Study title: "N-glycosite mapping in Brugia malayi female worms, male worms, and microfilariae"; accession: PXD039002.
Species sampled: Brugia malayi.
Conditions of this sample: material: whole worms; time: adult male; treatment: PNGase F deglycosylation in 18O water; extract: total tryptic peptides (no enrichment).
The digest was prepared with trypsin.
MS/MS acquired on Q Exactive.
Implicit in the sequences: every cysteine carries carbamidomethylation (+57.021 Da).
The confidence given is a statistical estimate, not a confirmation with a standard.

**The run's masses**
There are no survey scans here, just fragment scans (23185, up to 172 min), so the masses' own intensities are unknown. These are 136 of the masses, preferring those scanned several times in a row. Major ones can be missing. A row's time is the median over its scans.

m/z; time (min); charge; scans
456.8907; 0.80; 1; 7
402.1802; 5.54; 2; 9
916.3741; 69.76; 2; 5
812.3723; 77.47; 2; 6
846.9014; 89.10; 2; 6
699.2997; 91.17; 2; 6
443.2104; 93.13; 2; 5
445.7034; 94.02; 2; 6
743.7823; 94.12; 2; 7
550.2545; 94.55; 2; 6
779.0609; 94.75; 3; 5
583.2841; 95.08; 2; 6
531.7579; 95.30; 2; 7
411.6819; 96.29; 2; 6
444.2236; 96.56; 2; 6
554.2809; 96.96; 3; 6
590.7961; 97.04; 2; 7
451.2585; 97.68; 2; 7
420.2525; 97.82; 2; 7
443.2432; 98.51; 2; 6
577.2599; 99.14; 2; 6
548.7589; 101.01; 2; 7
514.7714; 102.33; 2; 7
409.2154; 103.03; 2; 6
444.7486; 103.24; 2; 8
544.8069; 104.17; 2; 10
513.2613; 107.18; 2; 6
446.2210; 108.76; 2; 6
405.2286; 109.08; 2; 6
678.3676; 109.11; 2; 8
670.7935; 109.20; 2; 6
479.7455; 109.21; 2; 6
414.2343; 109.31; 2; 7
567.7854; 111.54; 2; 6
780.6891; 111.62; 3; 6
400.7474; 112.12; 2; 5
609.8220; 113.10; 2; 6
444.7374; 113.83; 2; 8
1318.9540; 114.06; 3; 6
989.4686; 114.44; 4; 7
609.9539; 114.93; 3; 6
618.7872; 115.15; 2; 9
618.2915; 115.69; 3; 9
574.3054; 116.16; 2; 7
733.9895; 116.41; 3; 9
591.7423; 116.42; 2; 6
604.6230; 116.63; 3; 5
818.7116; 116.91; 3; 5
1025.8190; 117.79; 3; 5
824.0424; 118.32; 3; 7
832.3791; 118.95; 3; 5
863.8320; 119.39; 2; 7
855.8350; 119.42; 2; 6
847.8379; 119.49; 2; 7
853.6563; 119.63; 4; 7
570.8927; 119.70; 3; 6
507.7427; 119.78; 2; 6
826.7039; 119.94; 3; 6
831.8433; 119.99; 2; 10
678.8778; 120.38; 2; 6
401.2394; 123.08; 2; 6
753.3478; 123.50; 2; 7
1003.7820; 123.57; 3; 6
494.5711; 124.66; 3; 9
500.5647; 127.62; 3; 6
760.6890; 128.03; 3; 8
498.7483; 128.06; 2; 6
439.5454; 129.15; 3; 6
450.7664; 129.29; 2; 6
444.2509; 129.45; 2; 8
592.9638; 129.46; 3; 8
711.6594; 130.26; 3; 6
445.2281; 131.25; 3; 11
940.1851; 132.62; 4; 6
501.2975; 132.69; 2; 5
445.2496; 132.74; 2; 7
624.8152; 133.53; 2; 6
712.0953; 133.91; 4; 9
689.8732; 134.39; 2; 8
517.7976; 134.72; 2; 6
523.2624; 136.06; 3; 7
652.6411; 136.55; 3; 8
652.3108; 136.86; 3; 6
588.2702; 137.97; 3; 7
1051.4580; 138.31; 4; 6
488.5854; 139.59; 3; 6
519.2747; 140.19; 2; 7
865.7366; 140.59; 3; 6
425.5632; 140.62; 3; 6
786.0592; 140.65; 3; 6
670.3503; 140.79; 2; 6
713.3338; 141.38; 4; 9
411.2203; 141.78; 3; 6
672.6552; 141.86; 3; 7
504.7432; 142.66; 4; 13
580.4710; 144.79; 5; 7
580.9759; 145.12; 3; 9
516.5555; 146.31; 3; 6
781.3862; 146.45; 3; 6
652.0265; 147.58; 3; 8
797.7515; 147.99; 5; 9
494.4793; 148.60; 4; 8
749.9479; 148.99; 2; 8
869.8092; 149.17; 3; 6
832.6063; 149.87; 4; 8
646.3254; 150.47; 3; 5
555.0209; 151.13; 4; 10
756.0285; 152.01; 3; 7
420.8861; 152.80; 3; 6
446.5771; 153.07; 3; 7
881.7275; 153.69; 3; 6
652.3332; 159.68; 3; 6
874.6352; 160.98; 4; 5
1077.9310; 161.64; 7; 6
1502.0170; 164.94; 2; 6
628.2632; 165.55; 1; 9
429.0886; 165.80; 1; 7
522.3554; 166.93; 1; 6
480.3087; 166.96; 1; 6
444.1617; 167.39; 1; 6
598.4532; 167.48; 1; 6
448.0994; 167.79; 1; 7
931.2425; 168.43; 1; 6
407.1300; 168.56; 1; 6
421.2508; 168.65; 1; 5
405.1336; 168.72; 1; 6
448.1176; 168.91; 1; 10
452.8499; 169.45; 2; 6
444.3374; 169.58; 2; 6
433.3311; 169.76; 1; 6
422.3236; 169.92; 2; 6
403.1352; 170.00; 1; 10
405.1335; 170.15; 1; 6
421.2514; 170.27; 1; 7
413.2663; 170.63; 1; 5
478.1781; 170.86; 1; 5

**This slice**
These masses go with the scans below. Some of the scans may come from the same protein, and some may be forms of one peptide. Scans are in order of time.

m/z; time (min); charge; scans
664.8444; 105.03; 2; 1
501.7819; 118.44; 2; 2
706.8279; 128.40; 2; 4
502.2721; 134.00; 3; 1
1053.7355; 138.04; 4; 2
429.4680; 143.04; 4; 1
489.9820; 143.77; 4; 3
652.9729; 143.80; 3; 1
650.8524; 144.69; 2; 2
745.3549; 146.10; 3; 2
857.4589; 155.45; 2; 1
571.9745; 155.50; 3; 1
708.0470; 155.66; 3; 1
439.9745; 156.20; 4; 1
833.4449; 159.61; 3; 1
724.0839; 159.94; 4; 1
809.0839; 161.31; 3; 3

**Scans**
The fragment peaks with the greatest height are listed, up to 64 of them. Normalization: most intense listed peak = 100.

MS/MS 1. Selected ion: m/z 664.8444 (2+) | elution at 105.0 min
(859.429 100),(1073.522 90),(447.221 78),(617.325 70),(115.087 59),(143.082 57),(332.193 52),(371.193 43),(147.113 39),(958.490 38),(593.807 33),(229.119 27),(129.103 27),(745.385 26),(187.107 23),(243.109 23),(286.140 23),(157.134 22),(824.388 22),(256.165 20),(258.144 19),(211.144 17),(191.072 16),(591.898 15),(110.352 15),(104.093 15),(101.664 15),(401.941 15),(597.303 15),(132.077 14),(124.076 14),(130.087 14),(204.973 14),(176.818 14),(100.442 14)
Explained peaks: 147.113 (y1), 332.193 (y3), 447.221 (y4), 617.325 (y6), 745.385 (y7), 859.429 (y8), 958.490 (y9), 1073.522 (y10), 593.807 (y11++), 143.082 (b2), 256.165 (b3), 371.193 (b4), 129.103 (y1-H2O), 130.087 (y1-NH3), 258.144 (y2-NH3), 115.087 (a2), 229.119 (int(ID)), 243.109 (int(NQ)), 286.140 (int(GIN(deam)))
Rank 1: AAIDVNQGIN(deam)GQK
ID confidence: 0.99

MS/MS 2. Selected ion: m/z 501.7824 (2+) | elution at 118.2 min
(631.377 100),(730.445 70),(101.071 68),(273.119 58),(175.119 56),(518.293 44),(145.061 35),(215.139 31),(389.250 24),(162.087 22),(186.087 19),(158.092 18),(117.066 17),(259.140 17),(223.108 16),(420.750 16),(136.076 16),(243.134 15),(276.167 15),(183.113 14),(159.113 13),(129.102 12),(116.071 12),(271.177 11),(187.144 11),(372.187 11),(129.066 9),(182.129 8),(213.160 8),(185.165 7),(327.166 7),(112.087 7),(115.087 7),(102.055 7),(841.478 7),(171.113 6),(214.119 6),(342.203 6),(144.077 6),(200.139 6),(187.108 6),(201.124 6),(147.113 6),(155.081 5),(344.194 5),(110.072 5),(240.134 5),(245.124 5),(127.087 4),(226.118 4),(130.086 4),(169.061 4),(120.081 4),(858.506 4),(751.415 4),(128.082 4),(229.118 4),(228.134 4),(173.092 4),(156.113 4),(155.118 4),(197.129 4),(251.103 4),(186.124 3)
Explained peaks: 175.119 (y1), 276.167 (y2), 389.250 (y3), 518.293 (y4), 631.377 (y5), 730.445 (y6), 858.506 (y7), 145.061 (b2), 273.119 (b3), 372.187 (b4), 158.092 (y1-NH3), 259.140 (y2-NH3), 841.478 (y7-NH3), 420.750 (y7-H2O++), 117.066 (a2), 245.124 (a3), 344.194 (a4), 185.165 (int(VL-CO)), 186.087 (int(GQ)), 187.144 (int(IT-CO)), 197.129 (int(IT-H2O)), 200.139 (int(QV-CO)), 213.160 (int(VL)), 215.139 (int(IT)), 228.134 (int(QV)), 243.134 (int(LE)), 342.203 (int(VLE)), 101.071 (Q immonium), 102.055 (E immonium), 112.087 (R-NH3 immonium)
Rank 1: SGQVLEITR
ID confidence: 0.99

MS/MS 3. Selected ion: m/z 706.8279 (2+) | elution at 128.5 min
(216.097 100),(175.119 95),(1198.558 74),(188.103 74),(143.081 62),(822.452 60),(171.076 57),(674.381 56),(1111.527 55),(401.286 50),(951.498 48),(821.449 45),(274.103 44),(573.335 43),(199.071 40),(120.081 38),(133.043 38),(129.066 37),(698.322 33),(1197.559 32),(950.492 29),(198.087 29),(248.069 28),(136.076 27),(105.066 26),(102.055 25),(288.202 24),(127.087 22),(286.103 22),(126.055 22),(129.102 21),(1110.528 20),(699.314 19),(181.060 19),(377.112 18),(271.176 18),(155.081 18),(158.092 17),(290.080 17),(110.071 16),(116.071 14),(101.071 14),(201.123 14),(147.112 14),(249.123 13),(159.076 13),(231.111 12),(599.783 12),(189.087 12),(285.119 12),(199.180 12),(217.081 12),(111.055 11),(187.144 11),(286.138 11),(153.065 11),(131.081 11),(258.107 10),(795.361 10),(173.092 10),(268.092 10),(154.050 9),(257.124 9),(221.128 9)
Explained peaks: 175.119 (y1), 288.202 (y2), 401.286 (y3), 573.335 (y5), 674.381 (y6), 821.449 (y7), 950.492 (y8), 1110.528 (y9), 1197.559 (y10), 216.097 (b2), 158.092 (y1-NH3), 271.176 (y2-NH3), 198.087 (b2-H2O), 199.071 (b2-NH3), 285.119 (b3-H2O), 286.103 (b3-NH3), 188.103 (a2), 131.081 (int(TG-CO)), 159.076 (int(TG)), 171.076 (int(TS-H2O)), 189.087 (int(TS)), 221.128 (int(FT-CO)), 231.111 (int(FT-H2O)), 248.069 (int(SC)), 249.123 (int(FT)), 274.103 (int(TGD)), 286.138 (int(GDI)), 290.080 (int(CE)), 377.112 (int(SCE)), 102.055 (E immonium), 120.081 (F immonium), 133.043 (C(cam) immonium)
Rank 1: NTSCEFTGDILR
ID confidence: 0.99

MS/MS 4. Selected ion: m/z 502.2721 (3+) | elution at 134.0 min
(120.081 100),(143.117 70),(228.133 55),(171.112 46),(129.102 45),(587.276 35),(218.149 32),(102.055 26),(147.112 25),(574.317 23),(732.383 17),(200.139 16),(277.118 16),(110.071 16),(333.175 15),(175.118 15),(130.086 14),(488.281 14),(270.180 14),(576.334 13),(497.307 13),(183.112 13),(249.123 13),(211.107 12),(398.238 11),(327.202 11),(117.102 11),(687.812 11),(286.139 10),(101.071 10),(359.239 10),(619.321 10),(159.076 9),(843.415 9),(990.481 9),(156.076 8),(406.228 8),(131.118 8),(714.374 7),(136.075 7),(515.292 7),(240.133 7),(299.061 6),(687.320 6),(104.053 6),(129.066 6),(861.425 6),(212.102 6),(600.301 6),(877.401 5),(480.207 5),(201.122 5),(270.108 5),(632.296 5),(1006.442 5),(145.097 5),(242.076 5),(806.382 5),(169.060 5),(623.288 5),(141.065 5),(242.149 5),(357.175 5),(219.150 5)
Explained peaks: 147.112 (y1), 218.149 (y2), 333.175 (y3), 574.317 (y6), 732.383 (y8), 861.425 (y9), 171.112 (b2), 270.180 (b3), 398.238 (b4), 497.307 (b5), 129.102 (y1-H2O), 130.086 (y1-NH3), 200.139 (y2-H2O), 201.122 (y2-NH3), 714.374 (y8-H2O), 843.415 (y9-H2O), 990.481 (y10-H2O), 143.117 (a2), 129.066 (int(AG)), 141.065 (int(GT-H2O)), 159.076 (int(GT)), 228.133 (int(VQ)), 249.123 (int(FE-CO)), 277.118 (int(FE)), 286.139 (int(GID)), 327.202 (int(VVQ)), 357.175 (int(AGID)), 101.071 (Q immonium), 102.055 (E immonium), 120.081 (F immonium)
Rank 1: AVVQVFEGTAGIDAK
ID confidence: 0.99
Further peaks fit a co-eluting peptide: LQEKEEEMEALR, charge 3, m/z 502.25; its peaks: 175.118 (y1), 242.149 (b2), 359.239 (y3), 488.281 (y4), 619.321 (y5), 877.401 (y7), 1006.442 (y8)

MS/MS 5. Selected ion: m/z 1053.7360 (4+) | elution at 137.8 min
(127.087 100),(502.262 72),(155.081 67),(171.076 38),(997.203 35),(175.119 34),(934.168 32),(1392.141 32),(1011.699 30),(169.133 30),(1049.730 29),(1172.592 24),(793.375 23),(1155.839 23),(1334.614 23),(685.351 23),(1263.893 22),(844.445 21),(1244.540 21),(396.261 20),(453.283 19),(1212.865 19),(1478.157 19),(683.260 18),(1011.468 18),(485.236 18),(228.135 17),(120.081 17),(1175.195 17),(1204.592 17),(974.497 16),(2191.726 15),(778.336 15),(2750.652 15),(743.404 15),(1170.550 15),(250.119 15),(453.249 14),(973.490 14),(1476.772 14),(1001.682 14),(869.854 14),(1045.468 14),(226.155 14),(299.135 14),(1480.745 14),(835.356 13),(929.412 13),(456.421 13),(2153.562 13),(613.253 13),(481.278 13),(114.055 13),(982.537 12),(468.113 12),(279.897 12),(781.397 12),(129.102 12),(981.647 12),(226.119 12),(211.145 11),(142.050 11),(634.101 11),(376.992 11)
Explained peaks: no assignments
Rank 1: no peptide assigned

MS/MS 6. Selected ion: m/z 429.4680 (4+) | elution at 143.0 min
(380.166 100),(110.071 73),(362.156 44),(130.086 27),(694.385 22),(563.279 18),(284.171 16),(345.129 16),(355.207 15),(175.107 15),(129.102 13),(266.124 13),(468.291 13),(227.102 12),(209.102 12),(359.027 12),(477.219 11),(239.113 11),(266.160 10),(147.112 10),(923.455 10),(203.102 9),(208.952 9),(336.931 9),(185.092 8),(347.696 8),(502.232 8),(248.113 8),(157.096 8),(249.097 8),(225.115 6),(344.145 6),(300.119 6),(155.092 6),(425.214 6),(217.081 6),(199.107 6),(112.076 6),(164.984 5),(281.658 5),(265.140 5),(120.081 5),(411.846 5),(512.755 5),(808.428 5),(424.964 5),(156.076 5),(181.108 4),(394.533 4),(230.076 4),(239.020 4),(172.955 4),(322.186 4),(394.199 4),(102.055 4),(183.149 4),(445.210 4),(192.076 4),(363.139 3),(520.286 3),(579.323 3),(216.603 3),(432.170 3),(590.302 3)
Explained peaks: 147.112 (y1), 284.171 (y2), 355.207 (y3), 468.291 (y4), 694.385 (y6), 347.696 (y6++), 808.428 (y7), 923.455 (y8), 512.755 (y9++), 563.279 (y10++), 266.124 (b2), 380.166 (b3), 477.219 (b4), 239.113 (b4++), 590.302 (b5), 129.102 (y1-H2O), 130.086 (y1-NH3), 266.160 (y2-H2O), 579.323 (y5-H2O), 248.113 (b2-H2O), 249.097 (b2-NH3), 362.156 (b3-H2O), 363.139 (b3-NH3), 445.210 (b8-H2O++), 502.232 (b9-H2O++), 424.964 (p-H2O++++), 425.214 (p-NH3++++), 175.107 (int(TT-CO)), 181.108 (int(AH-CO)), 185.092 (int(TT-H2O)), 199.107 (int(PE-CO)), 203.102 (int(TT)), 209.102 (int(AH)), 217.081 (int(TD)), 227.102 (int(PE)), 230.076 (int(DN)), 322.186 (int(IAH)), 432.170 (int(TTDN)), 102.055 (E immonium), 110.071 (H immonium)
Rank 1: HQNPLTTDNPEIAHK
ID confidence: 0.99

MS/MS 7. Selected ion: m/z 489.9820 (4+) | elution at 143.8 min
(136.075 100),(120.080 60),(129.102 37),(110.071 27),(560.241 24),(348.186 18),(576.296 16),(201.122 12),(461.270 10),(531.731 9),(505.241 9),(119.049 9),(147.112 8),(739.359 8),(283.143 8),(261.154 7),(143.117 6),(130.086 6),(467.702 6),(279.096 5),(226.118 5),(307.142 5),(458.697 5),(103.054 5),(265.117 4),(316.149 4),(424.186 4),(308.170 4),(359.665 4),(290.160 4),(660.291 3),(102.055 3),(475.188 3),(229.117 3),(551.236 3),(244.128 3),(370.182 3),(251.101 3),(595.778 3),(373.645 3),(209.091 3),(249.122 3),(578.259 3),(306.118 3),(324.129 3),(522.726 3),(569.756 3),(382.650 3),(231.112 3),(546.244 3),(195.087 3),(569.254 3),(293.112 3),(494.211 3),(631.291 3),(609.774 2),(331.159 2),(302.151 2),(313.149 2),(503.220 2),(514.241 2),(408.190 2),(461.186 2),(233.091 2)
Explained peaks: 147.112 (y1), 261.154 (y2), 348.186 (y3), 461.270 (y4), 576.296 (y5), 739.359 (y6), 370.182 (y6++), 308.170 (b3), 631.291 (b6), 316.149 (b6++), 359.665 (b7++), 424.186 (b8++), 467.702 (b9++), 503.220 (b10++), 531.731 (b11++), 560.241 (b12++), 609.774 (b13++), 129.102 (y1-H2O), 130.086 (y1-NH3), 244.128 (y2-NH3), 331.159 (y3-NH3), 290.160 (b3-H2O), 307.142 (b6-H2O++), 458.697 (b9-H2O++), 494.211 (b10-H2O++), 522.726 (b11-H2O++), 551.236 (b12-H2O++), 143.117 (a2), 195.087 (int(HG)), 201.122 (int(IS)), 229.117 (int(DI)), 251.101 (int(YD-CO)), 279.096 (int(YD)), 306.118 (int(HGE-H2O)), 324.129 (int(HGE)), 461.186 (int(HGEH)), 102.055 (E immonium), 110.071 (H immonium), 136.075 (Y immonium)
Rank 1: GIHGEHSESAGGVYDISNK
ID confidence: 0.99

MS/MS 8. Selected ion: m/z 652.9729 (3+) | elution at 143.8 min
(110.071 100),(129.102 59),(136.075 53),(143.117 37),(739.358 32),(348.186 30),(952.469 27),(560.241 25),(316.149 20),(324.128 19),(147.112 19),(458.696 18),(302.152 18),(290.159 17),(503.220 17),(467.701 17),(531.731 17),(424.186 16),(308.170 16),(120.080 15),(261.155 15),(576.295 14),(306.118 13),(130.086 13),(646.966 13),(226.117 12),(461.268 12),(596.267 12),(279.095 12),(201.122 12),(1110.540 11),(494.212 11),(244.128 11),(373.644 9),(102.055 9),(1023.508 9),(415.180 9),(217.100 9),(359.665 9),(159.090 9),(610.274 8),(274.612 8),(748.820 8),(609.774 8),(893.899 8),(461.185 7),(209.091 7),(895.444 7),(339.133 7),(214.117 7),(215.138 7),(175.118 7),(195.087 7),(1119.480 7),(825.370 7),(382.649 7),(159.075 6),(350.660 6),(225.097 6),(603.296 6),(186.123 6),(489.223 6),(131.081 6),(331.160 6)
The same neutral mass as scan 7, in a different charge state and at about the same time. The peaks in common include that scan's b12++, b13++, y1, y2, y3, y4, y5 and y6.
Explained peaks: 147.112 (y1), 261.155 (y2), 131.081 (y2++), 348.186 (y3), 461.268 (y4), 576.295 (y5), 739.358 (y6), 895.444 (y8), 952.469 (y9), 1023.508 (y10), 1110.540 (y11), 825.370 (y16++), 893.899 (y17++), 596.267 (y17+++), 308.170 (b3), 316.149 (b6++), 359.665 (b7++), 424.186 (b8++), 467.701 (b9++), 503.220 (b10++), 531.731 (b11++), 1119.480 (b12), 560.241 (b12++), 609.774 (b13++), 748.820 (b15++), 129.102 (y1-H2O), 130.086 (y1-NH3), 244.128 (y2-NH3), 331.160 (y3-NH3), 290.159 (b3-H2O), 350.660 (b7-H2O++), 415.180 (b8-H2O++), 458.696 (b9-H2O++), 494.212 (b10-H2O++), 143.117 (a2), 646.966 (p-H2O+++), 159.075 (int(SA)), 195.087 (int(HG)), 201.122 (int(IS)), 214.117 (int(GGV)), 225.097 (int(HS)), 279.095 (int(YD)), 306.118 (int(HGE-H2O)), 324.128 (int(HGE)), 461.185 (int(HGEH)), 102.055 (E immonium), 110.071 (H immonium), 136.075 (Y immonium), 610.274 (b13++ isotope)
Rank 1: GIHGEHSESAGGVYDISNK
ID confidence: 0.99

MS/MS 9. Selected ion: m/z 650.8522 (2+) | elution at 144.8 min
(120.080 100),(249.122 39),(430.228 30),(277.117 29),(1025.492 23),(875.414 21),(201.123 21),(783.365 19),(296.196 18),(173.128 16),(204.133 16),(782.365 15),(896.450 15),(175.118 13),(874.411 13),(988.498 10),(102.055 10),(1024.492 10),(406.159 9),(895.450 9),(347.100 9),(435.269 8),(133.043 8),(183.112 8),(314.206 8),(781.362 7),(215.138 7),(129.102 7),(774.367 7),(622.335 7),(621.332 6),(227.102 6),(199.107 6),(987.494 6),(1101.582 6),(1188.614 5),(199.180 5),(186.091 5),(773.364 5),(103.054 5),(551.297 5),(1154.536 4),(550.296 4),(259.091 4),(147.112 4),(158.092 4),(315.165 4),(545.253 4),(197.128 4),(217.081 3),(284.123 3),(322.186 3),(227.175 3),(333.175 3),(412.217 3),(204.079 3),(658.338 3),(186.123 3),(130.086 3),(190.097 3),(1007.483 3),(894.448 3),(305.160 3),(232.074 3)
Explained peaks: 147.112 (y1), 204.133 (y2), 333.175 (y3), 430.228 (y4), 545.253 (y5), 658.338 (y6), 773.364 (y7), 874.411 (y8), 987.494 (y9), 201.123 (b2), 314.206 (b3), 129.102 (y1-H2O), 130.086 (y1-NH3), 186.123 (y2-H2O), 315.165 (y3-H2O), 412.217 (y4-H2O), 183.112 (b2-H2O), 296.196 (b3-H2O), 173.128 (a2), 284.123 (int(PEG)), 102.055 (E immonium)
Rank 1: ISLLTDLDPEGK
ID confidence: 0.99

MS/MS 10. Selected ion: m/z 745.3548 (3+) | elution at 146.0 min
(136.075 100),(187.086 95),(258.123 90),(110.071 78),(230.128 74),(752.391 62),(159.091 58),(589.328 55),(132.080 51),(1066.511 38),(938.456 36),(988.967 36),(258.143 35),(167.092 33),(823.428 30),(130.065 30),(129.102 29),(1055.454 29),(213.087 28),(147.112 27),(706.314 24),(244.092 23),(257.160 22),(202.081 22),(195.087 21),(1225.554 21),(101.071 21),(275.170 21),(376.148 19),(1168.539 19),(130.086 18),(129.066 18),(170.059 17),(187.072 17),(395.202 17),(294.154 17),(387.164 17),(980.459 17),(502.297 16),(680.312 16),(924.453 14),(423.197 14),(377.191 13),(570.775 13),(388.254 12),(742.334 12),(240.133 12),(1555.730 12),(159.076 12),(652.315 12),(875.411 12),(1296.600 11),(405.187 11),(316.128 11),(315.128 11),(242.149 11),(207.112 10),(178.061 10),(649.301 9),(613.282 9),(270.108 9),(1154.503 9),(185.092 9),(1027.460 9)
Explained peaks: 147.112 (y1), 275.170 (y2), 388.254 (y3), 502.297 (y4), 589.328 (y5), 752.391 (y6), 823.428 (y7), 938.456 (y8), 1066.511 (y10), 924.453 (y17++), 988.967 (y18++), 258.123 (b2), 387.164 (b3), 680.312 (b6), 1055.454 (b9), 1168.539 (b10), 1225.554 (b11), 613.282 (b11++), 1296.600 (b12), 706.314 (b13++), 129.102 (y1-H2O), 130.086 (y1-NH3), 257.160 (y2-H2O), 258.143 (y2-NH3), 230.128 (a2), 652.315 (a6), 1027.460 (a9), 129.066 (int(GA)), 159.076 (int(AD-CO)), 167.092 (int(GH-CO)), 185.092 (int(PD-CO)), 187.072 (int(AD)), 195.087 (int(GH)), 202.081 (int(SN)), 213.087 (int(PD)), 242.149 (int(IQ)), 244.092 (int(GAD)), 294.154 (int(VGH)), 315.128 (int(GADA)), 316.128 (int(WE)), 376.148 (int(PDY)), 423.197 (int(EVGH)), 101.071 (Q immonium), 110.071 (H immonium), 136.075 (Y immonium), 159.091 (W immonium)
Rank 1: AWEVGHPDYLGADAYSNIQK
ID confidence: 0.99

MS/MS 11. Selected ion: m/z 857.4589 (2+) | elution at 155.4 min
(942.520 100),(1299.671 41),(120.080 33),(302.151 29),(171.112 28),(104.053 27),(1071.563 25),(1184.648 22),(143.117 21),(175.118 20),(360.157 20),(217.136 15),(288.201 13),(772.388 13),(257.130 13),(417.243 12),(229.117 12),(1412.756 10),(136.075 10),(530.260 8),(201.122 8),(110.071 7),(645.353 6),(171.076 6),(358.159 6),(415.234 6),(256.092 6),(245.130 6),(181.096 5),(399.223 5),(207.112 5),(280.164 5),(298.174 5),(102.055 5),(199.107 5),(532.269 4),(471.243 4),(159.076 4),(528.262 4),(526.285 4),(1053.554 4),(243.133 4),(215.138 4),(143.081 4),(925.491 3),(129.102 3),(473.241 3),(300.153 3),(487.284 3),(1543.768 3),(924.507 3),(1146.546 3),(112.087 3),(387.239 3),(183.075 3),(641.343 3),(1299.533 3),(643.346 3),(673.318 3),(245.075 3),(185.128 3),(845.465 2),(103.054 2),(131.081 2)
Explained peaks: 175.118 (y1), 288.201 (y2), 417.243 (y3), 532.269 (y4), 645.353 (y5), 845.465 (y7), 942.520 (y8), 1071.563 (y9), 1184.648 (y10), 1299.671 (y11), 1412.756 (y12), 171.112 (b2), 302.151 (b3), 415.234 (b4), 530.260 (b5), 643.346 (b6), 772.388 (b7), 924.507 (y8-H2O), 925.491 (y8-NH3), 1053.554 (y9-H2O), 143.117 (a2), 387.239 (a4), 181.096 (int(PT-H2O)), 199.107 (int(PT)), 201.122 (int(TV)), 215.138 (int(LE-CO)), 217.136 (int(MI-CO)), 229.117 (int(ID)), 243.133 (int(LE)), 245.075 (int(DE)), 245.130 (int(MI)), 280.164 (int(PTV-H2O)), 298.174 (int(PTV)), 358.159 (int(DLE)), 360.157 (int(MID)), 471.243 (int(IDLE)), 473.241 (int(MIDL)), 526.285 (int(PTVID)), 102.055 (E immonium), 104.053 (M immonium), 112.087 (R-NH3 immonium)
Rank 1: AVMIDLEPTVIDEIR
ID confidence: 0.99

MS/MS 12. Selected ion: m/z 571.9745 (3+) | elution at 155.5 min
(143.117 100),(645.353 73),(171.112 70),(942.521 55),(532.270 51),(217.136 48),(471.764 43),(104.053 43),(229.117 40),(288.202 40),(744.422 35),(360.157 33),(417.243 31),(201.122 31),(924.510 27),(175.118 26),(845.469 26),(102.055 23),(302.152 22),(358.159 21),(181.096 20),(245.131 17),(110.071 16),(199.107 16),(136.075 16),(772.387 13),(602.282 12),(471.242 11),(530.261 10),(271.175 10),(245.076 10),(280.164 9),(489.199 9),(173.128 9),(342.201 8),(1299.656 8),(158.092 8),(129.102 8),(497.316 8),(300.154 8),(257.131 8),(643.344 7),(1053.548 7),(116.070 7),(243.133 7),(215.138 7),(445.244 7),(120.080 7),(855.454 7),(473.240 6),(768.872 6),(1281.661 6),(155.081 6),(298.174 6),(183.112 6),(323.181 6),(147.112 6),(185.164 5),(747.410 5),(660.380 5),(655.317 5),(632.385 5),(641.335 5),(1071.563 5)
Same neutral mass as scan 11, at another charge and at about the same time. Shared peaks include that scan's y1, y2, y3, y4, y5, y7, y8 and y9.
Explained peaks: 175.118 (y1), 288.202 (y2), 417.243 (y3), 532.270 (y4), 645.353 (y5), 323.181 (y5++), 744.422 (y6), 845.469 (y7), 942.521 (y8), 471.764 (y8++), 1071.563 (y9), 171.112 (b2), 302.152 (b3), 530.261 (b5), 643.344 (b6), 772.387 (b7), 158.092 (y1-NH3), 271.175 (y2-NH3), 924.510 (y8-H2O), 1053.548 (y9-H2O), 1281.661 (y11-H2O), 641.335 (y11-H2O++), 143.117 (a2), 173.128 (int(TV-CO)), 181.096 (int(PT-H2O)), 183.112 (int(TV-H2O)), 199.107 (int(PT)), 201.122 (int(TV)), 215.138 (int(LE-CO)), 217.136 (int(MI-CO)), 229.117 (int(ID)), 243.133 (int(LE)), 245.076 (int(DE)), 245.131 (int(MI)), 280.164 (int(PTV-H2O)), 298.174 (int(PTV)), 342.201 (int(IDL)), 358.159 (int(DLE)), 360.157 (int(MID)), 471.242 (int(IDLE)), 473.240 (int(MIDL)), 102.055 (E immonium), 104.053 (M immonium)
Rank 1: AVMIDLEPTVIDEIR
ID confidence: 0.99

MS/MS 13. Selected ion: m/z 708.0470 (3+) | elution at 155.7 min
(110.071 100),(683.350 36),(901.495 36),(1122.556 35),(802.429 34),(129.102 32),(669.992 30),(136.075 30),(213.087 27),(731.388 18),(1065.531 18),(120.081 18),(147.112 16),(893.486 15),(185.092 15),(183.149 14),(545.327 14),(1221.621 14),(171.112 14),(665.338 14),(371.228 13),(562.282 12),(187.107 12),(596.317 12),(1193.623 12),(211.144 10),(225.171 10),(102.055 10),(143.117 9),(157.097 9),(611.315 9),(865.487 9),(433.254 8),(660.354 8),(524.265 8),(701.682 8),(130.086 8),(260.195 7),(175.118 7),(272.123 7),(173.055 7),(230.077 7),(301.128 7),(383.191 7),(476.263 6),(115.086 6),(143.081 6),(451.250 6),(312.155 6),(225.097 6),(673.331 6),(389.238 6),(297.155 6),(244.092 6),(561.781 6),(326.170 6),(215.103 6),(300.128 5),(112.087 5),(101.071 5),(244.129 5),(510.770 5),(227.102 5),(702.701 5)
Explained peaks: 147.112 (y1), 260.195 (y2), 389.238 (y3), 545.327 (y5), 660.354 (y6), 731.388 (y7), 802.429 (y8), 901.495 (y9), 451.250 (y9++), 433.254 (b3), 596.317 (b4), 683.350 (b5), 893.486 (b7), 1065.531 (b9), 1122.556 (b10), 561.781 (b10++), 1221.621 (b11), 611.315 (b11++), 129.102 (y1-H2O), 130.086 (y1-NH3), 371.228 (y3-H2O), 665.338 (b5-H2O), 524.265 (b9-H2O++), 865.487 (a7), 1193.623 (a11), 115.086 (int(AA-CO)), 143.081 (int(AA)), 143.117 (int(IG-CO)), 157.097 (int(GV)), 171.112 (int(IG)), 173.055 (int(GD)), 183.149 (int(PI-CO)), 185.092 (int(SP)), 211.144 (int(PI)), 230.077 (int(GDG)), 244.092 (int(ADG)), 272.123 (int(DGV)), 383.191 (int(PIGD)), 102.055 (E immonium), 112.087 (R-NH3 immonium), 136.075 (Y immonium)
Rank 1: RLYYSPIGDGVVAADGVELK
ID confidence: 0.99

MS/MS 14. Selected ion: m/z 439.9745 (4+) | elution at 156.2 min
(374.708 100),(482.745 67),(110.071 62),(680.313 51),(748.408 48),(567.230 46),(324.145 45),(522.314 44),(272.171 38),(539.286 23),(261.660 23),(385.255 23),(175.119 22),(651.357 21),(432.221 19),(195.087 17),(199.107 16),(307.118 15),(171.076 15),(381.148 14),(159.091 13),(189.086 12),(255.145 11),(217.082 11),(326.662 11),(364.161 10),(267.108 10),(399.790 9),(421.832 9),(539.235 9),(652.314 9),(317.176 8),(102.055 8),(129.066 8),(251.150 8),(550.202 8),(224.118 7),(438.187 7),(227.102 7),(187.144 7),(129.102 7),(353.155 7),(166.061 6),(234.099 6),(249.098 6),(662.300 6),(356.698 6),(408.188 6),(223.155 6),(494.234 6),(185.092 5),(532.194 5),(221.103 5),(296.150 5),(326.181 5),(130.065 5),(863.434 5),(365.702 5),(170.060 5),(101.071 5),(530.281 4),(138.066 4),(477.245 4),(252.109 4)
Explained peaks: 175.119 (y1), 272.171 (y2), 385.255 (y3), 522.314 (y4), 261.660 (y4++), 651.357 (y5), 326.181 (y5++), 748.408 (y6), 374.708 (y6++), 863.434 (y7), 432.221 (y7++), 482.745 (y8++), 539.286 (y9++), 324.145 (b2), 438.187 (b4), 567.230 (b5), 680.313 (b6), 255.145 (y2-NH3), 317.176 (y5-H2O++), 365.702 (y6-H2O++), 530.281 (y9-H2O++), 662.300 (b6-H2O), 296.150 (a2), 539.235 (a5), 189.086 (int(TD-CO)), 195.087 (int(HG)), 199.107 (int(PE-CO)), 217.082 (int(TD)), 223.155 (int(HL-CO)), 227.102 (int(PE)), 249.098 (int(EH-H2O)), 251.150 (int(HL)), 252.109 (int(HGG)), 267.108 (int(EH)), 364.161 (int(PEH)), 381.148 (int(HGGE)), 477.245 (int(PEHL)), 102.055 (E immonium), 110.071 (H immonium), 159.091 (W immonium)
Rank 1: WHGGEIITDPEHLPR
ID confidence: 0.99

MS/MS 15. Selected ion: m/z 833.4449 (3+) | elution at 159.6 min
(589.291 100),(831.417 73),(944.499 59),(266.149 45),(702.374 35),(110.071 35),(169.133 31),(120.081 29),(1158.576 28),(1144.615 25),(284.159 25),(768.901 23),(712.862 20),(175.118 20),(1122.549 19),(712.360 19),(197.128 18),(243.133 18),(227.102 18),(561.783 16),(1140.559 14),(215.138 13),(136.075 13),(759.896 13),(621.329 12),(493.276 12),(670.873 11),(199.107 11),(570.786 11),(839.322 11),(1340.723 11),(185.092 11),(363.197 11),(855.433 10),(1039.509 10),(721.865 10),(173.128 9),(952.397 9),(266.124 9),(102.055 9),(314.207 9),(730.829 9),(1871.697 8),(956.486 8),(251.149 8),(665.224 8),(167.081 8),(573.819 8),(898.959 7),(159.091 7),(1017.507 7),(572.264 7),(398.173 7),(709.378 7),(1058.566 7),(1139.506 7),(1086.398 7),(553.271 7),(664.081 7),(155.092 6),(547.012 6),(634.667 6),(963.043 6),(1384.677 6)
Explained peaks: 175.118 (y1), 363.197 (y3), 589.291 (y5), 702.374 (y6), 831.417 (y7), 944.499 (y8), 1144.615 (y10), 670.873 (y12++), 243.133 (b2), 493.276 (b4), 621.329 (b5), 855.433 (b7), 956.486 (b8), 1158.576 (b10), 572.264 (y5-NH3), 1039.509 (b9-H2O), 1140.559 (b10-H2O), 570.786 (b10-H2O++), 712.360 (b13-H2O++), 768.901 (b14-H2O++), 102.055 (a1), 215.138 (a2), 169.133 (int(PV-CO)), 197.128 (int(PV)), 199.107 (int(TP)), 227.102 (int(PE)), 251.149 (int(IH)), 266.124 (int(HQ)), 266.149 (int(PVS-H2O)), 284.159 (int(PVS)), 314.207 (int(SIL)), 110.071 (H immonium), 136.075 (Y immonium), 712.862 (b13-H2O++ isotope)
Rank 1: ELIHQYATTTPVSILEIPETSR
ID confidence: 0.99

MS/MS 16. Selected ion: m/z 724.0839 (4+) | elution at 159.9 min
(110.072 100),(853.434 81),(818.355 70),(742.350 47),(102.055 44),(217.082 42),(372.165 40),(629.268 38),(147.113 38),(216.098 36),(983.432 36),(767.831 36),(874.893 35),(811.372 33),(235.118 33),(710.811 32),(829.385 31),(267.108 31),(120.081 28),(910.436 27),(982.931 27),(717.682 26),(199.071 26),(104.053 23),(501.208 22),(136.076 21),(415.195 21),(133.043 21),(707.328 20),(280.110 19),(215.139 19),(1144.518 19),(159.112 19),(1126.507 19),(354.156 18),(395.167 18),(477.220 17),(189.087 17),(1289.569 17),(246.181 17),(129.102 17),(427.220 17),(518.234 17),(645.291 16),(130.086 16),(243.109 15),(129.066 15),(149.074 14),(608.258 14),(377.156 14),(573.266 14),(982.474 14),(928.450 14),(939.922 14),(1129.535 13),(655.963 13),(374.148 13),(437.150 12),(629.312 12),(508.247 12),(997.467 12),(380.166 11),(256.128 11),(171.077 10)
Explained peaks: 147.113 (y1), 246.181 (y2), 853.434 (y7), 427.220 (y7++), 982.474 (y8), 1129.535 (y9), 1289.569 (y10), 645.291 (y10++), 710.811 (y11++), 767.831 (y12++), 818.355 (y13++), 874.893 (y14++), 982.931 (y16++), 372.165 (b3), 501.208 (b4), 629.268 (b5), 742.350 (b6), 829.385 (b7), 415.195 (b7++), 928.450 (b8), 508.247 (b9++), 1144.518 (b10), 629.312 (b11++), 129.102 (y1-H2O), 130.086 (y1-NH3), 354.156 (b3-H2O), 811.372 (b7-H2O), 910.436 (b8-H2O), 997.467 (b9-H2O), 1126.507 (b10-H2O), 189.087 (int(SE-CO)), 199.071 (int(SE-H2O)), 215.139 (int(IT)), 216.098 (int(TN)), 217.082 (int(SE)), 235.118 (int(PH)), 243.109 (int(NQ)), 267.108 (int(HE)), 374.148 (int(NQM)), 377.156 (int(HEQ-H2O)), 380.166 (int(HNQ)), 395.167 (int(HEQ)), 437.150 (int(CFE)), 477.220 (int(PHNQ)), 608.258 (int(PHNQM)), 707.328 (int(PHNQMV)), 102.055 (E immonium), 104.053 (M immonium), 110.072 (H immonium), 120.081 (F immonium), 133.043 (C(cam) immonium), 136.076 (Y immonium), 983.432 (y16++ isotope)
Rank 1: AYHEQLSVSEITNMCFEPHNQMVK via the M+1 peak
ID confidence: 0.99

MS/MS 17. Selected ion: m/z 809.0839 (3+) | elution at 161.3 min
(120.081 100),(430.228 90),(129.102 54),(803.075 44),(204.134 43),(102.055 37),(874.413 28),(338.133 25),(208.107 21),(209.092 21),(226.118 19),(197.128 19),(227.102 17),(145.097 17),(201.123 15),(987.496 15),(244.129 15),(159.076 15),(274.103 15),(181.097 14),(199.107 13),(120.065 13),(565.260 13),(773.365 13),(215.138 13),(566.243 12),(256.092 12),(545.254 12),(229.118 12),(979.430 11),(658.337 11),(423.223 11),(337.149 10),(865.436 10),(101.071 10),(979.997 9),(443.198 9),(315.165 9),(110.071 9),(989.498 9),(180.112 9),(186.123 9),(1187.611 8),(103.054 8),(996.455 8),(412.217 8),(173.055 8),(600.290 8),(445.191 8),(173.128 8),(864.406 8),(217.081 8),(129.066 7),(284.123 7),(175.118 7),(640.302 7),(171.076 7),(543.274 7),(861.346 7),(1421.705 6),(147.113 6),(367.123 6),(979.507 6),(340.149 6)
Against scan 9, this peptide measures about 1124.54 Da heavier. Shared peaks include that scan's y1, y2, y4, y5, y6, y7, y8 and y9.
Explained peaks: 147.113 (y1), 204.134 (y2), 430.228 (y4), 545.254 (y5), 658.337 (y6), 773.365 (y7), 874.413 (y8), 987.496 (y9), 1187.611 (y11), 865.436 (y16++), 979.507 (y18++), 226.118 (b2), 129.102 (y1-H2O), 186.123 (y2-H2O), 315.165 (y3-H2O), 412.217 (y4-H2O), 208.107 (b2-H2O), 209.092 (b2-NH3), 337.149 (b3-H2O), 338.133 (b3-NH3), 565.260 (b5-H2O), 566.243 (b5-NH3), 864.406 (b8-H2O), 979.430 (b9-H2O), 1421.705 (b13-NH3), 989.498 (b18-H2O++), 101.071 (a1), 803.075 (p-H2O+++), 173.128 (int(IS-CO)), 197.128 (int(LT-H2O)), 199.107 (int(PE-CO)), 201.123 (int(IS)), 215.138 (int(LT)), 217.081 (int(TD)), 227.102 (int(PE)), 229.118 (int(ID)), 244.129 (int(DK)), 284.123 (int(PEG)), 445.191 (int(TDLD)), 102.055 (E immonium)
Rank 1: QPEIDLGEDKISLLTDLDPEGK
ID confidence: 0.99

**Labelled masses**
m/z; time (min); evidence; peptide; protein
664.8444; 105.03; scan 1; AAIDVNQGIN(deam)GQK; Bma-vha-12
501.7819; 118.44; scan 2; SGQVLEITR; Bma-vha-12
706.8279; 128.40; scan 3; NTSCEFTGDILR; Bma-vha-12
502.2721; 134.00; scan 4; AVVQVFEGTAGIDAK; Bma-vha-12
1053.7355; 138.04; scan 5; unknown; -
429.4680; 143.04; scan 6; HQNPLTTDNPEIAHK; Bma-gei-15
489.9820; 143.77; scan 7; GIHGEHSESAGGVYDISNK; arginine kinase (A0A0H5S497)
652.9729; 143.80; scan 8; GIHGEHSESAGGVYDISNK; arginine kinase (A0A0H5S497)
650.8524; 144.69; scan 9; ISLLTDLDPEGK; arginine kinase (A0A0H5S497)
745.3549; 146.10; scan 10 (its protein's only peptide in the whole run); AWEVGHPDYLGADAYSNIQK; glycogenin glucosyltransferase (A0A7I4KJ26) (rests on one peptide)
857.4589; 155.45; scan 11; AVMIDLEPTVIDEIR; bma-mec-12
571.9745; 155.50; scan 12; AVMIDLEPTVIDEIR; bma-mec-12
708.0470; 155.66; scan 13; RLYYSPIGDGVVAADGVELK; Bma-gei-15
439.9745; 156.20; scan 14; WHGGEIITDPEHLPR; Bma-gei-15
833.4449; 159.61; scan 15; ELIHQYATTTPVSILEIPETSR; Bma-gei-15
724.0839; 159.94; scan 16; AYHEQLSVSEITNMCFEPHNQMVK via the M+1 peak; bma-mec-12
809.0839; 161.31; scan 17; QPEIDLGEDKISLLTDLDPEGK; arginine kinase (A0A0H5S497)

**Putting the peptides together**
- Scans 1, 2, 3 and 4: 4 peptides of Vacuolar proton pump subunit B (Bma-vha-12, A0A0K0IZ72). These scans cover residues 3-15, 66-74 and 77-103 of its 505 residues.
- Scans 6, 13, 14 and 15: 4 peptides of Uncharacterized protein (Bma-gei-15, A0A4E9ER22). These scans cover residues 223-237, 243-262, 428-449 and 500-514 of its 553 residues.
- Scans 7, 8, 9 and 17: 3 peptides of arginine kinase (Bm4166, A0A0H5S497). These scans cover residues 107-128 and 320-338 of its 366 residues.
- Scans 11, 12 and 16: 2 peptides of Tubulin alpha chain (bma-mec-12, A0A0I9N4L1). These scans cover residues 88-102 and 304-327 of its 480 residues.